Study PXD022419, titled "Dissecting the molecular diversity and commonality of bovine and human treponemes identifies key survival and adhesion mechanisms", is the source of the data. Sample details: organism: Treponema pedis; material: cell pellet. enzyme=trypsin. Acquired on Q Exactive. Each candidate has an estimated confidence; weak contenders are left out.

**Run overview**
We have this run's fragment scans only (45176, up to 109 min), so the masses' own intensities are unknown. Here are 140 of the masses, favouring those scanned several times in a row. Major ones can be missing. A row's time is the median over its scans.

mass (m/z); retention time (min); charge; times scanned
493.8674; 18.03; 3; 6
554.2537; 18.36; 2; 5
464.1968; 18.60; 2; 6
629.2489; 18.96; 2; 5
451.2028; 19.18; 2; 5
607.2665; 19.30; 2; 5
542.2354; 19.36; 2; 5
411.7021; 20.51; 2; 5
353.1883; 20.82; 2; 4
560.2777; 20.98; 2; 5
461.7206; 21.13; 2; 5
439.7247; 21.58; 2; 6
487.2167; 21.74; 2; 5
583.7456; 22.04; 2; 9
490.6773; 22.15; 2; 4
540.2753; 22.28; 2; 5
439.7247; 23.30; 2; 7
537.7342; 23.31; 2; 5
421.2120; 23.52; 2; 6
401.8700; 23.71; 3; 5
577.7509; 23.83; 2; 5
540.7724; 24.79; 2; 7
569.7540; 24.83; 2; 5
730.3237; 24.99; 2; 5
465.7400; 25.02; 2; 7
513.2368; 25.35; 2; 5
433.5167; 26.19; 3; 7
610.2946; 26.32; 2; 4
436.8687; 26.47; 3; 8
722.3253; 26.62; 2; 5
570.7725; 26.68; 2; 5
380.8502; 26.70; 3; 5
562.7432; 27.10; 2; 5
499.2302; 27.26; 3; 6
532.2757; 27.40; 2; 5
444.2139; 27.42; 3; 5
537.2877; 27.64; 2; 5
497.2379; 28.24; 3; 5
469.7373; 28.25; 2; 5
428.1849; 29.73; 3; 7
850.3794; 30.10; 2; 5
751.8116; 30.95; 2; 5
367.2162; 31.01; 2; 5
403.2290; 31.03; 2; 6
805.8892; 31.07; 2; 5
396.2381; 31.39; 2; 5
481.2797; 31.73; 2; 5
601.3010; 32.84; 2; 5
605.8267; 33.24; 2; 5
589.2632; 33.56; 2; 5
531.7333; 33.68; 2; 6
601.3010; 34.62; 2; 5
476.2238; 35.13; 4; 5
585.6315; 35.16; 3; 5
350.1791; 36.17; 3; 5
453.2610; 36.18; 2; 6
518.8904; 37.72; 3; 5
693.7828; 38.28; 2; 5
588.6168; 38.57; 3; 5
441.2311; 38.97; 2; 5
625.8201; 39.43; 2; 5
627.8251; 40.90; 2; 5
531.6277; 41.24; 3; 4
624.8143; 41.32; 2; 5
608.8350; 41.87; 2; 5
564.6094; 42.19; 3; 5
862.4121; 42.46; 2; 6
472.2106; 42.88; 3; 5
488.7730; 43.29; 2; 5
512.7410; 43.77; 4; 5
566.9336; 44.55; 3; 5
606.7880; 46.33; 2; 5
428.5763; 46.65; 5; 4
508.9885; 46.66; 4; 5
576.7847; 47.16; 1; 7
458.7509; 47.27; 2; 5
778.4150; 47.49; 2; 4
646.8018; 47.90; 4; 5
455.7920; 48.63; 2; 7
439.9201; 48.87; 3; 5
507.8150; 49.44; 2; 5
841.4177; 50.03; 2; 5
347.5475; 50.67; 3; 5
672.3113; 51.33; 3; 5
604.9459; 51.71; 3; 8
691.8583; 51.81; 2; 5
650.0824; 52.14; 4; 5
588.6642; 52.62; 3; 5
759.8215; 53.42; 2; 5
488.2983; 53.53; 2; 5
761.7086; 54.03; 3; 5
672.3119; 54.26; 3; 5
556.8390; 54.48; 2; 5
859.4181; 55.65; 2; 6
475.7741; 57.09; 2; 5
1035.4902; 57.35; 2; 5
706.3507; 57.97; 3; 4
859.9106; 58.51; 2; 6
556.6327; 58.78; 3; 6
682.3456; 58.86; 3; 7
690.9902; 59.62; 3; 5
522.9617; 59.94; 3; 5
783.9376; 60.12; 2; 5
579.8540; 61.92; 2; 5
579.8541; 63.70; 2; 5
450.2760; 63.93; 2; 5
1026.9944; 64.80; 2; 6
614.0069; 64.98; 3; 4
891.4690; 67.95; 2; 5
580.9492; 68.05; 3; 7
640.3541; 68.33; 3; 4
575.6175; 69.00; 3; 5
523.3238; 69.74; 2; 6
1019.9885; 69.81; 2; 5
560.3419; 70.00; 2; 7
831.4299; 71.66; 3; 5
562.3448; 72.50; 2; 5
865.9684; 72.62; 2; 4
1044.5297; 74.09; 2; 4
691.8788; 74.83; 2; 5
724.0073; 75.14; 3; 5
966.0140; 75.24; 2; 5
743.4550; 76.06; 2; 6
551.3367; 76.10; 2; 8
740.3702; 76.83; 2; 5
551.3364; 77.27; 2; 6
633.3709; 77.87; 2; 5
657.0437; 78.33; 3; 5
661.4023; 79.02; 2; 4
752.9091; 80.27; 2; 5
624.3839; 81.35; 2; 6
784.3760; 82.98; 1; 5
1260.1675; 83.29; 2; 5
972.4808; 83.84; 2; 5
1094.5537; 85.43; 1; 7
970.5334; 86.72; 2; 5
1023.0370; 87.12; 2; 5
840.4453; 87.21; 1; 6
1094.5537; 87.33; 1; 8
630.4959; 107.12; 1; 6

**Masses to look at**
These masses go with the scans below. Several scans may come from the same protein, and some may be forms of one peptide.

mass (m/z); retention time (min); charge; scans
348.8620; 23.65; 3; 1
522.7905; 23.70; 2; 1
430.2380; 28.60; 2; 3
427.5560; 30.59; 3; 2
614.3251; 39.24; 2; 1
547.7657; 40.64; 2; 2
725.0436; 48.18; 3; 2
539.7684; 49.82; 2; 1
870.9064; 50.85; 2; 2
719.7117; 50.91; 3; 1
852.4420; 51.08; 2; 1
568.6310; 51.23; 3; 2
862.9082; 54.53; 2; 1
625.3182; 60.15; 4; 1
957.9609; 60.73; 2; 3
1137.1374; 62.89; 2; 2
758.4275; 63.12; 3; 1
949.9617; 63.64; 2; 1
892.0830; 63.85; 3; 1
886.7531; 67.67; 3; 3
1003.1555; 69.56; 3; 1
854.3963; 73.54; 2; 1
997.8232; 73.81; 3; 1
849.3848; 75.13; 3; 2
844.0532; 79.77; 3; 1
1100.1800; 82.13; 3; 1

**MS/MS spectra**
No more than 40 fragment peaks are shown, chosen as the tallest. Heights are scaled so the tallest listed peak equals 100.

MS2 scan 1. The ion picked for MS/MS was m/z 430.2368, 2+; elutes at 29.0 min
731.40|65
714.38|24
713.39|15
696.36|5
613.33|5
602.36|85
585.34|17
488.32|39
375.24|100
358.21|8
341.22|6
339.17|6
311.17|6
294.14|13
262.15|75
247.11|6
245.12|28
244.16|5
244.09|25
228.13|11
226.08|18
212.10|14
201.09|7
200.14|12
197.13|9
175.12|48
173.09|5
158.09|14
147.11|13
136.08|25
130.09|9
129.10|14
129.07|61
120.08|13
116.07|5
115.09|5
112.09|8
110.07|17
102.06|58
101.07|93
Top candidate: GAENLLSR - very strong, 99%
Protein: Tyrosine phenol-lyase (tpl, S6A8K6, Treponema pedis)
Assignments:
a2 101.07
immonium E 102.06
immonium R-17 112.09
b2 129.07
y1-17 158.09
int(AE-28) 173.09
y1 175.12
int(NL-28) 200.14
int(AE) 201.09
int(EN-18) 226.08
int(NL) 228.13
int(EN) 244.09
y2-17 245.12
y2 262.15
int(NLL) 341.22
y3-17 358.21
y3 375.24
y4 488.32
y5-17 585.34
y5 602.36
y6-18 713.39
y6-17 714.38
y6 731.40

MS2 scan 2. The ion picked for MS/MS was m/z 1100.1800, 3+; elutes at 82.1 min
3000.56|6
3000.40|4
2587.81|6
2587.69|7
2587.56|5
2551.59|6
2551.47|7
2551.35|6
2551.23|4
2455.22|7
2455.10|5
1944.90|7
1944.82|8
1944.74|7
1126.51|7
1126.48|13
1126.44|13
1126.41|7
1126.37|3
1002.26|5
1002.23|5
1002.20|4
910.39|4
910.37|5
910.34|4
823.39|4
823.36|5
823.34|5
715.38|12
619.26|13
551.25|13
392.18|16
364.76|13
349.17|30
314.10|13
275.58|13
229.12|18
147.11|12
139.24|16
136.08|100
Top candidate: EAGYNTFLINSEDVYIDLLTDSGTNAMSDK picked at isotope +2 - weak, 60%
Protein: Tyrosine phenol-lyase (tpl, S6A8K6, Treponema pedis), if the peptide is right
Assignments:
immonium Y 136.08
y1 147.11
int(ID) 229.12
y3 349.17
int(YID) 392.18
y5 551.25
y8 823.36
y9 910.39
y11 1126.48
b17 1944.90

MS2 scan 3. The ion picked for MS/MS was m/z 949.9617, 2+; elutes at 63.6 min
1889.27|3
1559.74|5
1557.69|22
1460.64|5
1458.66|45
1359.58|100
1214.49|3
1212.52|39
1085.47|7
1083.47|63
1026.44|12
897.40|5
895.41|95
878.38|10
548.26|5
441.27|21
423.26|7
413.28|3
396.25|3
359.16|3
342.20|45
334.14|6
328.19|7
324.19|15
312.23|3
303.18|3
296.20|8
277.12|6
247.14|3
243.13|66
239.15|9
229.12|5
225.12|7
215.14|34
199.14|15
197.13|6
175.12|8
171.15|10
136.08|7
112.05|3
Top candidate: ELVVVFEGMPSYGGMAGR - very strong, 99%
Protein: Tyrosine phenol-lyase (tpl, S6A8K6, Treponema pedis)
Assignments:
immonium Y 136.08
int(VV-28) 171.15
y1 175.12
int(VV) 199.14
a2 215.14
b2-18 225.12
b2 243.13
int(VF) 247.14
int(FE) 277.12
y3 303.18
int(LVV) 312.23
b3-18 324.19
int(FEG) 334.14
b3 342.20
a4 413.28
b4-18 423.26
b4 441.27
y6 548.26
y9-17 878.38
y9 895.41
y11 1083.47
y12 1212.52
y13 1359.58
y14 1458.66

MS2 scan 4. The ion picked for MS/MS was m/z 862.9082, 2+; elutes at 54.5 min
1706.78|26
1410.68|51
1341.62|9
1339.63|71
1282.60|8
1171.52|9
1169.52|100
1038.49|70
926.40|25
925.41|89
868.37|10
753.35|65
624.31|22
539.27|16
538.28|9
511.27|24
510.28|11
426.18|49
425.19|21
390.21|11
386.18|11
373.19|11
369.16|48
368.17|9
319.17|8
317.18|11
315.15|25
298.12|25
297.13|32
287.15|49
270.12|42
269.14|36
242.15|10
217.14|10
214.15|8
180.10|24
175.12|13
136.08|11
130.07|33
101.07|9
Top candidate: QWAGIMIGDEAYAGSR - very strong, 99%
Protein: Tyrosine phenol-lyase (tpl, S6A8K6, Treponema pedis)
Assignments:
a1 101.07
immonium Y 136.08
y1 175.12
int(AGI) 242.15
a2 287.15
b2-18 297.13
b2-17 298.12
b2 315.15
y3 319.17
b3-18 368.17
b3-17 369.16
y4-17 373.19
b3 386.18
y4 390.21
b4-18 425.19
b4-17 426.18
b5-18 538.28
b5-17 539.27
y6 624.31
y7 753.35
y8 868.37
y9 925.41
y10 1038.49
y11 1169.52
y12 1282.60
y13 1339.63
y14 1410.68

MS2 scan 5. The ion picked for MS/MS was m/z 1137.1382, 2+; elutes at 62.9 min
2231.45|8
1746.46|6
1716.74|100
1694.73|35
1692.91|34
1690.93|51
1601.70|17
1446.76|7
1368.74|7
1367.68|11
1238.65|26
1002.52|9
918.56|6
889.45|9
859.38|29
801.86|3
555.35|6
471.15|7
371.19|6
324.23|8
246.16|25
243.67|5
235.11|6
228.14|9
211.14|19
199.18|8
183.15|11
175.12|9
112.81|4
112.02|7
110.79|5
Top candidate: LLEAGVPIIEPVGGHAVFLDAR - weak, 60%
Protein: Tyrosine phenol-lyase (tpl, S6A8K6, Treponema pedis), if the peptide is right
Assignments:
y1 175.12
a2 199.18
int(AGV) 228.14
y2 246.16
int(PII) 324.23
int(LEAG) 371.19
y12 1238.65
y13 1367.68
y16 1690.93

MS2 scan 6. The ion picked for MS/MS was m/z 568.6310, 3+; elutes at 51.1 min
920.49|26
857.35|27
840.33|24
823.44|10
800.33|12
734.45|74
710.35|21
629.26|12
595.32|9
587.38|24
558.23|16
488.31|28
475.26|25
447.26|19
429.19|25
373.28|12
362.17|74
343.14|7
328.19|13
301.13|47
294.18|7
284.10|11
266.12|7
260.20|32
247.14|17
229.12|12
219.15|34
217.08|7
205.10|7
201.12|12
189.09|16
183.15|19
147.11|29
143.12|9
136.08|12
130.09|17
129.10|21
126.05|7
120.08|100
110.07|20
Top candidate: YHQEANGGIFVDIIK - very strong, 99%
Protein: Tyrosine phenol-lyase (tpl, S6A8K6, Treponema pedis)
Assignments:
immonium H 110.07
immonium F 120.08
y1-18 129.10
y1-17 130.09
immonium Y 136.08
y1 147.11
int(DI-28) 201.12
int(FV-28) 219.15
int(DI) 229.12
int(FV) 247.14
y2 260.20
int(HQ) 266.12
b2 301.13
int(VDI) 328.19
int(FVD) 362.17
y3 373.28
b3 429.19
int(IFVD) 475.26
y4 488.31
b4 558.23
y5 587.38
b5 629.26
y6 734.45
b7 800.33
b8-17 840.33
b8 857.35
Looks chimeric with: SEPIDGLMFK, charge 2, m/z 568.79; its peaks: b2 217.08, y2 294.18, y5 595.32, y6 710.35, y7 823.44, y8 920.49

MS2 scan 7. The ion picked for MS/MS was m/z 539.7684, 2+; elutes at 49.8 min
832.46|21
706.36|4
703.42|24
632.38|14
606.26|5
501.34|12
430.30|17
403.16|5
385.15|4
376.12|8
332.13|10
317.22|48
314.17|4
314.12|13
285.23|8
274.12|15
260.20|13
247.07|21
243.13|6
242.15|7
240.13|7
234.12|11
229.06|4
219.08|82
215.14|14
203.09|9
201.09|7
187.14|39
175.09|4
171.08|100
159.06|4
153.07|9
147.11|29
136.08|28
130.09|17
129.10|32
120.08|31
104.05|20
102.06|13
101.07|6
Top candidate: DMEAMAIGLK - very strong, 99%
Protein: Tyrosine phenol-lyase (tpl, S6A8K6, Treponema pedis)
Assignments:
immonium E 102.06
immonium M 104.05
y1-18 129.10
y1-17 130.09
y1 147.11
int(AM-28) 175.09
int(EA) 201.09
int(AM) 203.09
a2 219.08
b2-18 229.06
int(AIG) 242.15
b2 247.07
y2 260.20
int(AMA) 274.12
int(MEA-18) 314.12
y3 317.22
int(MEA) 332.13
b3 376.12
int(EAMA) 403.16
y4 430.30
y5 501.34
y6 632.38
y7 703.42
y8 832.46

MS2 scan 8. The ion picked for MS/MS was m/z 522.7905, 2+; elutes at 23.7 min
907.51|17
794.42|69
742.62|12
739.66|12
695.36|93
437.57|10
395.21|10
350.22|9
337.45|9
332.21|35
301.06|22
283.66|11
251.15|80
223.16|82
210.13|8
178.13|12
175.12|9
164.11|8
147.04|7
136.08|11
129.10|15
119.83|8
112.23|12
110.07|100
Top candidate: HLVPTHQGR - very strong, 98%
Protein: Tyrosine phenol-lyase (tpl, S6A8K6, Treponema pedis)
Assignments:
immonium H 110.07
y1 175.12
a2 223.16
b2 251.15
b3-18 332.21
b3 350.22
y6 695.36
y7 794.42
y8 907.51

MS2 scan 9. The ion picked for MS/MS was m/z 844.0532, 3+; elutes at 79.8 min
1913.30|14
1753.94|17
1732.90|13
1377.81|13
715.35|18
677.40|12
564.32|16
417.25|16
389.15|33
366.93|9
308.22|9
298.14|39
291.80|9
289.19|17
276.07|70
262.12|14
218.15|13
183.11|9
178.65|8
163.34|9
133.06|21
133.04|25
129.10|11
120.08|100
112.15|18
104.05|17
Top candidate: DC[Carbamidomethyl]IVNIGGFLC[Carbamidomethyl]MNDDELFQAAK - strong, 90%
Protein: Tyrosine phenol-lyase (tpl, S6A8K6, Treponema pedis)
Assignments:
immonium M 104.05
immonium F 120.08
y1-18 129.10
immonium C(cam) 133.04
y2 218.15
int(GGF) 262.12
b2 276.07
y3 289.19
b3 389.15
y4 417.25
y5 564.32
y6 677.40
b6 715.35

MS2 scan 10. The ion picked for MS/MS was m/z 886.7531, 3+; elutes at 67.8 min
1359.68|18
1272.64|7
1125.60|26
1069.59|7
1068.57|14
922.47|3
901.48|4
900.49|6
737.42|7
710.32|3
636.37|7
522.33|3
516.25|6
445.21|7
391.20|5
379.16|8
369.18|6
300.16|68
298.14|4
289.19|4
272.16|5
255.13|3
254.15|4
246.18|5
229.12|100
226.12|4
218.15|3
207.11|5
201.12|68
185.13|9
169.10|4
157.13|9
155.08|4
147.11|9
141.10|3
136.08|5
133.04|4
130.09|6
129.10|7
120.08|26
Top candidate: KDC[Carbamidomethyl]IVNIGGFLC[Carbamidomethyl]MNDDELFQAAK - weak, 60%
Protein: Tyrosine phenol-lyase (tpl, S6A8K6, Treponema pedis), if the peptide is right
Assignments:
immonium F 120.08
y1-18 129.10
y1-17 130.09
immonium C(cam) 133.04
y1 147.11
y2-17 201.12
y2 218.15
b2-18 226.12
y3-17 272.16
y3 289.19

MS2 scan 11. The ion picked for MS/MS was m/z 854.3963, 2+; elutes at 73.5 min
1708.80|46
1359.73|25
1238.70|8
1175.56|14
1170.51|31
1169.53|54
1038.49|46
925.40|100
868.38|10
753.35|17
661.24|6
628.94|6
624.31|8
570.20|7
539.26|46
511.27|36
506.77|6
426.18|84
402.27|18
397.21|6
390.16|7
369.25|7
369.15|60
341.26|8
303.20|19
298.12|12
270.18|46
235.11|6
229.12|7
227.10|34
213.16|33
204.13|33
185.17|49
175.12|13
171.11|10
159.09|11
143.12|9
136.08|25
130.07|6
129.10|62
Compared with scan 4, the neutral mass is about 17.02 Da lighter. The peaks in common include that scan's y1, y6, y7, y8, y9, y10 and y11. Moved by the same mass: scan 4's b2 to 298.12, b3 to 369.15.
Top candidate: [Gln->pyro-Glu]-QWAGIMIGDEAYAGSR - very strong, 99%
Protein: Tyrosine phenol-lyase (tpl, S6A8K6, Treponema pedis)
Assignments:
immonium Y 136.08
int(GI-28) 143.12
immonium W 159.09
int(GI) 171.11
y1 175.12
int(AY) 235.11
b2 298.12
b3 369.15
b4 426.18
a5 511.27
b5 539.26
y6 624.31
y7 753.35
y8 868.38
y9 925.40
y10 1038.49
y11 1169.53

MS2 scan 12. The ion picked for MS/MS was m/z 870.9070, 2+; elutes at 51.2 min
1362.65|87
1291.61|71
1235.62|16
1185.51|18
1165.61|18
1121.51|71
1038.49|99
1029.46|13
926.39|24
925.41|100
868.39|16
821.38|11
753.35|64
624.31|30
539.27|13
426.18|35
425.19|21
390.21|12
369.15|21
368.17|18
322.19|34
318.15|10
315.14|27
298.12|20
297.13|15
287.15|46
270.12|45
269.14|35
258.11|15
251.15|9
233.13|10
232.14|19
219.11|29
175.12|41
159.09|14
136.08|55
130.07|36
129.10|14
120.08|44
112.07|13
Compared with scan 4, this peptide measures about 16.00 Da heavier. The peaks in common include that scan's b2, y1, y4, y6, y7, y8, y9 and y10. Shifted by that mass: scan 4's y11 to 1185.51.
Top candidate: QWAGIM[Oxidation]IGDEAYAGSR - very strong, 99%
Protein: Tyrosine phenol-lyase (tpl, S6A8K6, Treponema pedis)
Assignments:
immonium Y 136.08
immonium W 159.09
y1 175.12
a2 287.15
b2-18 297.13
b2-17 298.12
b2 315.14
int(GIM[Oxidation]) 318.15
b3-18 368.17
b3-17 369.15
y4 390.21
b4-18 425.19
b4-17 426.18
b5-17 539.27
y6 624.31
y7 753.35
y8 868.39
y9 925.41
y10 1038.49
y11 1185.51

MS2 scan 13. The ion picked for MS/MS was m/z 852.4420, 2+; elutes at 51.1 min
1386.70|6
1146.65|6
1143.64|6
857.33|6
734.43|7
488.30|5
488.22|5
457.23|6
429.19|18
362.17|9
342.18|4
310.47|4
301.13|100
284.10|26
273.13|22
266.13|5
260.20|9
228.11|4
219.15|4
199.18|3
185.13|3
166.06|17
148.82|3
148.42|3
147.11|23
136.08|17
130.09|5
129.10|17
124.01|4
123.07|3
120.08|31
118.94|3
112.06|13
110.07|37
Same neutral mass as scan 6, at another charge and at about the same time. Recurring here: that scan's b2, b3, y1 and y2.
Top candidate: YHQEANGGIFVDIIK - strong, 90%
Protein: Tyrosine phenol-lyase (tpl, S6A8K6, Treponema pedis)
Assignments:
immonium H 110.07
immonium F 120.08
y1-18 129.10
y1-17 130.09
immonium Y 136.08
y1 147.11
y2 260.20
int(HQ) 266.13
a2 273.13
b2 301.13
int(NGGI) 342.18
int(FVD) 362.17
b3 429.19
y11 1146.65

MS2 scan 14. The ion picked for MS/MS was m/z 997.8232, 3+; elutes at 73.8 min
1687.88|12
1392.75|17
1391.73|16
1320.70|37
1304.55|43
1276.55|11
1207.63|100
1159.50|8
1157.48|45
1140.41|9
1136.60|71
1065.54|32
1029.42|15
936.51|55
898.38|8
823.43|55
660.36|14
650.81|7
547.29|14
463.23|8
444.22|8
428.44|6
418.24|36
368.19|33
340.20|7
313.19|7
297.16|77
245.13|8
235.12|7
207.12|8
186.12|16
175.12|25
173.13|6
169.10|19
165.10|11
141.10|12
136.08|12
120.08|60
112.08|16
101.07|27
Top candidate: FC[Carbamidomethyl]PHLDQMQFPAQALAAELYIESGVR - very strong, 99%
Protein: Tyrosine phenol-lyase (tpl, S6A8K6, Treponema pedis)
Assignments:
immonium Q 101.07
immonium F 120.08
immonium Y 136.08
int(PA-28) 141.10
int(PA) 169.10
y1 175.12
int(PH-28) 207.12
int(PH) 235.12
int(FP) 245.13
int(PAQ) 297.16
int(PAQA) 368.19
y4 418.24
int(PHLD) 463.23
y5 547.29
y6 660.36
y7 823.43
b7 898.38
y8 936.51
b8 1029.42
y9 1065.54
y10 1136.60
b9 1157.48
y11 1207.63
a10 1276.55
b10 1304.55
y12 1320.70
y13 1391.73
y16 1687.88

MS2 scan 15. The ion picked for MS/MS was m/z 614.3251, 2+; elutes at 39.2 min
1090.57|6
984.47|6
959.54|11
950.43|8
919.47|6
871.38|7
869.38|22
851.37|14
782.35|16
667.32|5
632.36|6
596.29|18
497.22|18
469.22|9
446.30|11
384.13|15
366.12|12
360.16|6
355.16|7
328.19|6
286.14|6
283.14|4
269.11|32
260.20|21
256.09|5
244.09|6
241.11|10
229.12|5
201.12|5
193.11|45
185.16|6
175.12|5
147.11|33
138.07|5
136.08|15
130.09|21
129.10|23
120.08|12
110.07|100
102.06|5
Top candidate: HM[Oxidation]DIVADAVIK - strong, 90%
Protein: Tyrosine phenol-lyase (tpl, S6A8K6, Treponema pedis)
Assignments:
immonium H 110.07
y1-18 129.10
y1-17 130.09
y1 147.11
y2 260.20
int(VAD) 286.14
int(DIV) 328.19
b8-18 851.37
b8 869.38
b9-18 950.43
y10 1090.57

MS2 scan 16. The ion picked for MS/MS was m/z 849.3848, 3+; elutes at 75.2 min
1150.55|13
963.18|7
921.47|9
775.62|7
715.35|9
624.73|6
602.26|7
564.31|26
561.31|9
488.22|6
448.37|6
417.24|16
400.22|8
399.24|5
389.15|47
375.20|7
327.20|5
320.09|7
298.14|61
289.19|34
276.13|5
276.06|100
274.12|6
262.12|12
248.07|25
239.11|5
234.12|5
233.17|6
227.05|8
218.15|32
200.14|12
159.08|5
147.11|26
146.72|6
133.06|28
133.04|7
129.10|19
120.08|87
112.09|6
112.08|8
Against scan 9, the neutral mass is about 15.99 Da heavier. The peaks in common include that scan's b2, b3, b6, y2, y3, y4 and y5.
Top candidate: DC[Carbamidomethyl]IVNIGGFLC[Carbamidomethyl]M[Oxidation]NDDELFQAAK - very strong, 99%
Protein: Tyrosine phenol-lyase (tpl, S6A8K6, Treponema pedis)
Assignments:
immonium F 120.08
y1-18 129.10
immonium C(cam) 133.04
y1 147.11
y2-18 200.14
y2 218.15
a2 248.07
int(GGF) 262.12
int(C[Carbamidomethyl]I) 274.12
b2 276.06
int(FQ) 276.13
y3 289.19
int(IVN) 327.20
int(IGGF) 375.20
b3 389.15
y4-17 400.22
y4 417.24
b4 488.22
y5 564.31
b5 602.26
b6 715.35
y8 921.47
y10 1150.55

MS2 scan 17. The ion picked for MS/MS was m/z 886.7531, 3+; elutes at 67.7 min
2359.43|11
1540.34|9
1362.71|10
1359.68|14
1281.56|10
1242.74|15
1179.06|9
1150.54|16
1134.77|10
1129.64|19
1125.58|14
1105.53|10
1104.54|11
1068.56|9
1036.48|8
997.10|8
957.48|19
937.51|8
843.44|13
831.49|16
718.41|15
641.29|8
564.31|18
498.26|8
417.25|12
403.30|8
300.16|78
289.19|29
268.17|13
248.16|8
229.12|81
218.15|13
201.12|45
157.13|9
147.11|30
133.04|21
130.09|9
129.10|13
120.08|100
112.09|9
Against scan 9, the neutral mass is about 128.10 Da heavier. The peaks in common include scan 9's y2, y3, y4 and y5. Shifted by that mass: scan 9's b6 to 843.44 (b7 here).
Top candidate: KDC[Carbamidomethyl]IVNIGGFLC[Carbamidomethyl]MNDDELFQAAK - very strong, 99%
Protein: Tyrosine phenol-lyase (tpl, S6A8K6, Treponema pedis)
Assignments:
immonium F 120.08
y1-18 129.10
y1-17 130.09
immonium C(cam) 133.04
y1 147.11
y2-17 201.12
y2 218.15
y3 289.19
y4 417.25
y5 564.31
y11^2 641.29
b7 843.44
b9 957.48
y9 1036.48
b10 1104.54
y10 1150.54
y11 1281.56
b12-18 1359.68

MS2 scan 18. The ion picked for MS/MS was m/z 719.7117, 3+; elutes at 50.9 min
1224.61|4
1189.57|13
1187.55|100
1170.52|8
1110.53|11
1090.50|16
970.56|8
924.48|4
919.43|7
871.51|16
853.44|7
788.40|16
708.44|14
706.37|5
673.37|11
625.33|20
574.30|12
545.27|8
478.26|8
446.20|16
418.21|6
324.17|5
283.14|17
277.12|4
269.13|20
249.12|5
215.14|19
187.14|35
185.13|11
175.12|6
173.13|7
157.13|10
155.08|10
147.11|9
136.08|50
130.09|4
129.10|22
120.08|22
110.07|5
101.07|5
Top candidate: IAIKPGQYVPGNMYFTTTR - very strong, 99%
Protein: Tyrosine phenol-lyase (tpl, S6A8K6, Treponema pedis)
Assignments:
immonium Q 101.07
immonium F 120.08
immonium Y 136.08
int(PG) 155.08
a2 157.13
y1 175.12
b2 185.13
int(FT) 249.12
int(PGN) 269.13
int(PGQ) 283.14
int(PGQY) 446.20
y4 478.26
int(PGQYV) 545.27
y5 625.33
b7 708.44
y6 788.40
b8 871.51
y7 919.43
b9 970.56
y9 1090.50
y10-17 1170.52
y10 1187.55

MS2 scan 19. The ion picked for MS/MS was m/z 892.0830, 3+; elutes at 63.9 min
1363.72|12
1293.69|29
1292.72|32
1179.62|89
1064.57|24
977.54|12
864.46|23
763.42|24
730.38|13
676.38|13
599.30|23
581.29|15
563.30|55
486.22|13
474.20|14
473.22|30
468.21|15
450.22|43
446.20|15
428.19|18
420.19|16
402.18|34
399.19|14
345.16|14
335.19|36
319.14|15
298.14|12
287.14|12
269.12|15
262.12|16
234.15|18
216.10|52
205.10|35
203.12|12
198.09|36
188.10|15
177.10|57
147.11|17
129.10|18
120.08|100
Top candidate: KDC[Carbamidomethyl]IVNIGGFLC[Carbamidomethyl]M[Oxidation]NDDELFQAAK - weak, 60%
Protein: Tyrosine phenol-lyase (tpl, S6A8K6, Treponema pedis), if the peptide is right
Assignments:
immonium F 120.08
y1-18 129.10
y1 147.11

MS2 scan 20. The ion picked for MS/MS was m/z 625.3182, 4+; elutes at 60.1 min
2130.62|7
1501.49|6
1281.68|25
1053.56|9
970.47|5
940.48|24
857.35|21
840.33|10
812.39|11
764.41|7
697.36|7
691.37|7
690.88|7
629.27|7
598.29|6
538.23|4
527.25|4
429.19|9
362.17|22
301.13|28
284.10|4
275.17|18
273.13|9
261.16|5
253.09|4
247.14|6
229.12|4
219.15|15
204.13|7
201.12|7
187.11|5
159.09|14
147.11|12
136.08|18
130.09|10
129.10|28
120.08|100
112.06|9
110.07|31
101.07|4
Top candidate: YHQEANGGIFVDIIKDVAHDAGK picked at isotope +1 - very strong, 98%
Protein: Tyrosine phenol-lyase (tpl, S6A8K6, Treponema pedis)
Assignments:
immonium Q 101.07
immonium H 110.07
immonium F 120.08
y1-18 129.10
y1-17 130.09
immonium Y 136.08
y1 147.11
y2-17 187.11
int(DI-28) 201.12
y2 204.13
int(FV-28) 219.15
int(DI) 229.12
int(FV) 247.14
int(HD) 253.09
int(IF) 261.16
a2 273.13
y3 275.17
b2 301.13
int(FVD) 362.17
b3 429.19
y5 527.25
y6 598.29
b5 629.27
y13^2 690.88
y7 697.36
y14^2 764.41
y8 812.39
b8-17 840.33
b8 857.35
y9 940.48
y10 1053.56
y12 1281.68

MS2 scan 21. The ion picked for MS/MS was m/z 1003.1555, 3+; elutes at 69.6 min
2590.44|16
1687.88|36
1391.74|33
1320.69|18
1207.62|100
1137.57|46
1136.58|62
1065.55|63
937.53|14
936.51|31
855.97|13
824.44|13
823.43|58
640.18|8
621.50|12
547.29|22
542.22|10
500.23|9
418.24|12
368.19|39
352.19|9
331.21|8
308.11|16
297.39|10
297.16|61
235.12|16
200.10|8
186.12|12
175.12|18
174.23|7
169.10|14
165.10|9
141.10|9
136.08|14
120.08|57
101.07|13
Compared with scan 14, this peptide measures about 16.00 Da heavier. Shared peaks include that scan's y7, y8, y9, y10, y11, y12, y13 and y16.
Top candidate: FC[Carbamidomethyl]PHLDQM[Oxidation]QFPAQALAAELYIESGVR - very strong, 99%
Protein: Tyrosine phenol-lyase (tpl, S6A8K6, Treponema pedis)
Assignments:
immonium Q 101.07
immonium F 120.08
immonium Y 136.08
int(PA-28) 141.10
int(PA) 169.10
y1 175.12
int(AQ) 200.10
int(PH) 235.12
int(PAQ) 297.16
b2 308.11
y3 331.21
int(PAQA) 368.19
y4 418.24
b4 542.22
y5 547.29
y7 823.43
y8 936.51
y9 1065.55
y10 1136.58
y11 1207.62
y12 1320.69
y13 1391.74
y16 1687.88

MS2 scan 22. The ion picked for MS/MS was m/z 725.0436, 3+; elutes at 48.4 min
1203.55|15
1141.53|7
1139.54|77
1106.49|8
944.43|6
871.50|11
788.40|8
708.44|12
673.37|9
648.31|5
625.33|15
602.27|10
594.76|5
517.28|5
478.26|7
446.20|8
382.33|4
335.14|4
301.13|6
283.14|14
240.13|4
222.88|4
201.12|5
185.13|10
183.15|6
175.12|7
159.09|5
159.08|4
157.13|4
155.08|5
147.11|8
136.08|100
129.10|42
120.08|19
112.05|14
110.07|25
Compared with scan 18, the neutral mass is about 16.00 Da heavier. The peaks in common include that scan's b2, b7, b8, y1, y4, y5 and y6. Moved by the same mass: that scan's y9 to 1106.49, y10 to 1203.55.
Top candidate: IAIKPGQYVPGNM[Oxidation]YFTTTR - very strong, 99%
Protein: Tyrosine phenol-lyase (tpl, S6A8K6, Treponema pedis)
Assignments:
immonium F 120.08
immonium Y 136.08
int(PG) 155.08
a2 157.13
y1 175.12
b2 185.13
int(PGQ) 283.14
int(PGQY) 446.20
y4 478.26
y10^2 602.27
y5 625.33
b7 708.44
y6 788.40
b8 871.50
y9 1106.49
y10 1203.55

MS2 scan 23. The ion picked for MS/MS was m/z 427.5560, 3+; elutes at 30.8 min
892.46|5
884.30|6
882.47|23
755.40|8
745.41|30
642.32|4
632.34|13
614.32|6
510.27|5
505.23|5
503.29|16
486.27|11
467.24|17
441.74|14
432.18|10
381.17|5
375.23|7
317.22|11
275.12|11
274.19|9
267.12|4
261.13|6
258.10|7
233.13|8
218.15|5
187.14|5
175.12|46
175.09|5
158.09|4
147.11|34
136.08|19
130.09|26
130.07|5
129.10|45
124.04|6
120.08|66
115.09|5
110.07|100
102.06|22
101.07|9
Top candidate: NFHHLEQTVR - very strong, 99%
Protein: Tyrosine phenol-lyase (tpl, S6A8K6, Treponema pedis)
Assignments:
immonium Q 101.07
immonium E 102.06
immonium H 110.07
immonium F 120.08
y1-17 158.09
y1 175.12
y2 274.19
int(HH) 275.12
y3 375.23
b3-18 381.17
y7^2 441.74
y4-17 486.27
y4 503.29
y8^2 510.27
y5-18 614.32
y5 632.34
y6 745.41
y7 882.47

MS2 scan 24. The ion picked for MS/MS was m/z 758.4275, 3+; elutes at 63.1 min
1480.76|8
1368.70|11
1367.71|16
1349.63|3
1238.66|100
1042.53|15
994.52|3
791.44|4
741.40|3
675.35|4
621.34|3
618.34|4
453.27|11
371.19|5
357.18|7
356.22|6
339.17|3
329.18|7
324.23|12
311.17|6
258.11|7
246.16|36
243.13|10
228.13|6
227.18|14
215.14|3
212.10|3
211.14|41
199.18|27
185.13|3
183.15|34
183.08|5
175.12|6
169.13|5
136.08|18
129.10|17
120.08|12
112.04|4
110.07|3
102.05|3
Top candidate: LLEAGVPIIEPVGGHAVFLDAR - strong, 90%
Protein: Tyrosine phenol-lyase (tpl, S6A8K6, Treponema pedis)
Assignments:
immonium E 102.05
immonium H 110.07
immonium F 120.08
y1 175.12
int(PI-28) 183.15
a2 199.18
int(PI) 211.14
int(LE-28) 215.14
b2 227.18
int(AGV) 228.13
int(LE) 243.13
y2 246.16
int(EAG) 258.11
y5^2 311.17
int(PII) 324.23
b3 356.22
int(EAGV) 357.18
int(LEAG) 371.19
y5 621.34
y13-18^2 675.35
y7 791.44
y10 1042.53
y12 1238.66
y13 1367.71

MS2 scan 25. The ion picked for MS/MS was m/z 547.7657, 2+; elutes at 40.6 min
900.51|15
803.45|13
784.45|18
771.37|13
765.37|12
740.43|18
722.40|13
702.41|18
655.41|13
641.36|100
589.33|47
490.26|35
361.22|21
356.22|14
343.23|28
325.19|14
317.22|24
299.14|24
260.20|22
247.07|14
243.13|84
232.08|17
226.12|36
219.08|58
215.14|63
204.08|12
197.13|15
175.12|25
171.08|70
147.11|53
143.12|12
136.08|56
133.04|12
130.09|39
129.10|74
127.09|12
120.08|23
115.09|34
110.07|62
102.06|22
Against scan 7, this peptide measures about 15.99 Da heavier. Shared peaks include that scan's b2, y1, y2 and y3.
Top candidate: DMEAM[Oxidation]AIGLK - strong, 90%
Protein: Tyrosine phenol-lyase (tpl, S6A8K6, Treponema pedis)
Assignments:
immonium E 102.06
y1-18 129.10
y1-17 130.09
y1 147.11
a2 219.08
b2 247.07
y2 260.20
y3 317.22
y7-64 655.41
y8-64 784.45
Looks chimeric with: IELVPNSPVK, charge 2, m/z 548.33; its peaks: b2 243.13, y3 343.23, b3 356.22, y6 641.36, y7 740.43

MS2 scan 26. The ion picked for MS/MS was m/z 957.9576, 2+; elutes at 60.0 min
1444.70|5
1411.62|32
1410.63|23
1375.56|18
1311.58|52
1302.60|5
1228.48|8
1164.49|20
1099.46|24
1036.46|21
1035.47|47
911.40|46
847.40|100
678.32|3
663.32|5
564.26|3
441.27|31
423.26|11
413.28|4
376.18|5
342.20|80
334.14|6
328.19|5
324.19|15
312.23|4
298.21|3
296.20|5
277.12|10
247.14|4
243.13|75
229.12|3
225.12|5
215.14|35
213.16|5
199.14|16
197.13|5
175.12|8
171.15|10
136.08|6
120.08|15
Against scan 3, the neutral mass is about 15.99 Da heavier. Shared peaks include scan 3's b2, b3, b4 and y1. Moved by the same mass: that scan's y6 to 564.26, y9 to 911.40, y11 to 1099.46.
Top candidate: ELVVVFEGMPSYGGM[Oxidation]AGR - strong, 90%
Protein: Tyrosine phenol-lyase (tpl, S6A8K6, Treponema pedis)
Assignments:
immonium F 120.08
immonium Y 136.08
int(VV-28) 171.15
y1 175.12
int(VV) 199.14
int(LV) 213.16
a2 215.14
b2-18 225.12
b2 243.13
int(VF) 247.14
int(FE) 277.12
int(VVV) 298.21
int(LVV) 312.23
b3-18 324.19
int(FEG) 334.14
b3 342.20
a4 413.28
b4-18 423.26
b4 441.27
y6 564.26
y7-64 663.32
y9-64 847.40
y9 911.40
y11-64 1035.47
y11 1099.46
y13-64 1311.58

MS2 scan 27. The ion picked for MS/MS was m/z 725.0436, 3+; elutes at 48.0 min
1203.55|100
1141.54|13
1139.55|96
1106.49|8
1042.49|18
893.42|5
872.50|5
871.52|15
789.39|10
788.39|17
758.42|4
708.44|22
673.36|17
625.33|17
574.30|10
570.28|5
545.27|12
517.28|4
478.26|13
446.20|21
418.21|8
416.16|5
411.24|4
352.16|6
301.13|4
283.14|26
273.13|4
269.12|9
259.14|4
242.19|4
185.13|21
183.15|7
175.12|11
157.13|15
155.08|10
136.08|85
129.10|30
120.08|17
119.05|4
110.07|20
The same precursor as scan 22 and at about the same time. The peaks in common include that scan's b2, b7, y1, y4, y5, y6, y9 and y10.
Top candidate: IAIKPGQYVPGNM[Oxidation]YFTTTR - very strong, 99%
Protein: Tyrosine phenol-lyase (tpl, S6A8K6, Treponema pedis)
Assignments:
immonium F 120.08
immonium Y 136.08
int(PG) 155.08
a2 157.13
y1 175.12
b2 185.13
int(IK) 242.19
y2-17 259.14
int(PGN) 269.12
int(PGQ) 283.14
int(KPGQ) 411.24
int(PGNM[Oxidation]) 416.16
int(PGQY) 446.20
y4 478.26
int(PGQYV) 545.27
y5 625.33
b7 708.44
y6 788.39
y9 1106.49
y10-64 1139.55
y10 1203.55

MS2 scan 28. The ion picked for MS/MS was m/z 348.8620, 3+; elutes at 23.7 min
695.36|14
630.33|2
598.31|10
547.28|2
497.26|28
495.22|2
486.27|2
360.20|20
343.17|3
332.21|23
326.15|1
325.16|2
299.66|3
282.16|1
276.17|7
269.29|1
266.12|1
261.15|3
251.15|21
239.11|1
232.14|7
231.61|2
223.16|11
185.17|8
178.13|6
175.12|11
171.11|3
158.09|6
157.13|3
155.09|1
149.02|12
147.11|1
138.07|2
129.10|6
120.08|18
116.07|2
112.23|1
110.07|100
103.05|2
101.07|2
Same neutral mass as scan 8, at another charge and at about the same time. Recurring here: scan 8's b2, y1 and y6.
Top candidate: HLVPTHQGR - very strong, 99%
Protein: Tyrosine phenol-lyase (tpl, S6A8K6, Treponema pedis)
Assignments:
immonium Q 101.07
immonium H 110.07
y1-17 158.09
y1 175.12
a2 223.16
y2 232.14
int(TH) 239.11
b2 251.15
int(HQ) 266.12
y5^2 299.66
b3-18 332.21
y3-17 343.17
y3 360.20
y4 497.26
y5 598.31
y6 695.36

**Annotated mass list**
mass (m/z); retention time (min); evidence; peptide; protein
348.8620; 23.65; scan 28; HLVPTHQGR; tpl
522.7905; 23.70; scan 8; HLVPTHQGR; tpl
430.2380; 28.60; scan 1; GAENLLSR; tpl
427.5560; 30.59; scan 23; NFHHLEQTVR; tpl
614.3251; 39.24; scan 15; HM[Oxidation]DIVADAVIK; tpl
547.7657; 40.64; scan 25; DMEAM[Oxidation]AIGLK; tpl
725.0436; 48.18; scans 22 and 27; IAIKPGQYVPGNM[Oxidation]YFTTTR; tpl
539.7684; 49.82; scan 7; DMEAMAIGLK; tpl
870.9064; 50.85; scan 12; QWAGIM[Oxidation]IGDEAYAGSR; tpl
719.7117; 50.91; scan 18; IAIKPGQYVPGNMYFTTTR; tpl
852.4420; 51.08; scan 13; YHQEANGGIFVDIIK; tpl
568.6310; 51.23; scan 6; YHQEANGGIFVDIIK; tpl
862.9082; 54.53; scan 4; QWAGIMIGDEAYAGSR; tpl
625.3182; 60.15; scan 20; YHQEANGGIFVDIIKDVAHDAGK picked at isotope +1; tpl
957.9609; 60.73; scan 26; ELVVVFEGMPSYGGM[Oxidation]AGR; tpl
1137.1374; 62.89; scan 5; LLEAGVPIIEPVGGHAVFLDAR (uncertain); tpl, if the peptide is right
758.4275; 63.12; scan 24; LLEAGVPIIEPVGGHAVFLDAR; tpl
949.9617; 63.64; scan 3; ELVVVFEGMPSYGGMAGR; tpl
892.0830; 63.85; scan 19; KDC[Carbamidomethyl]IVNIGGFLC[Carbamidomethyl]M[Oxidation]NDDELFQAAK (uncertain); tpl, if the peptide is right
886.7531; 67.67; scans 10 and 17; KDC[Carbamidomethyl]IVNIGGFLC[Carbamidomethyl]MNDDELFQAAK; tpl
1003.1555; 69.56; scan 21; FC[Carbamidomethyl]PHLDQM[Oxidation]QFPAQALAAELYIESGVR; tpl
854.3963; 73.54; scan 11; [Gln->pyro-Glu]-QWAGIMIGDEAYAGSR; tpl
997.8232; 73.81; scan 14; FC[Carbamidomethyl]PHLDQMQFPAQALAAELYIESGVR; tpl
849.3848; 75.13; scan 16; DC[Carbamidomethyl]IVNIGGFLC[Carbamidomethyl]M[Oxidation]NDDELFQAAK; tpl
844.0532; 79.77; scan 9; DC[Carbamidomethyl]IVNIGGFLC[Carbamidomethyl]MNDDELFQAAK; tpl
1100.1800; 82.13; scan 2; EAGYNTFLINSEDVYIDLLTDSGTNAMSDK picked at isotope +2 (uncertain); tpl, if the peptide is right

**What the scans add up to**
- Scans 1, 3, 4, 6, 7, 8, 9, 11, 12, 13, 14, 15, 16, 17, 18, 20, 21, 22, 23, 24, 25, 26, 27 and 28: 14 peptides of Tyrosine phenol-lyase (tpl, S6A8K6, Treponema pedis). These scans cover residues 63-88, 95-153, 260-310, 332-353, 355-380 and 419-429 of its 459 residues. Scans 2, 5, 10 and 19 may belong here too.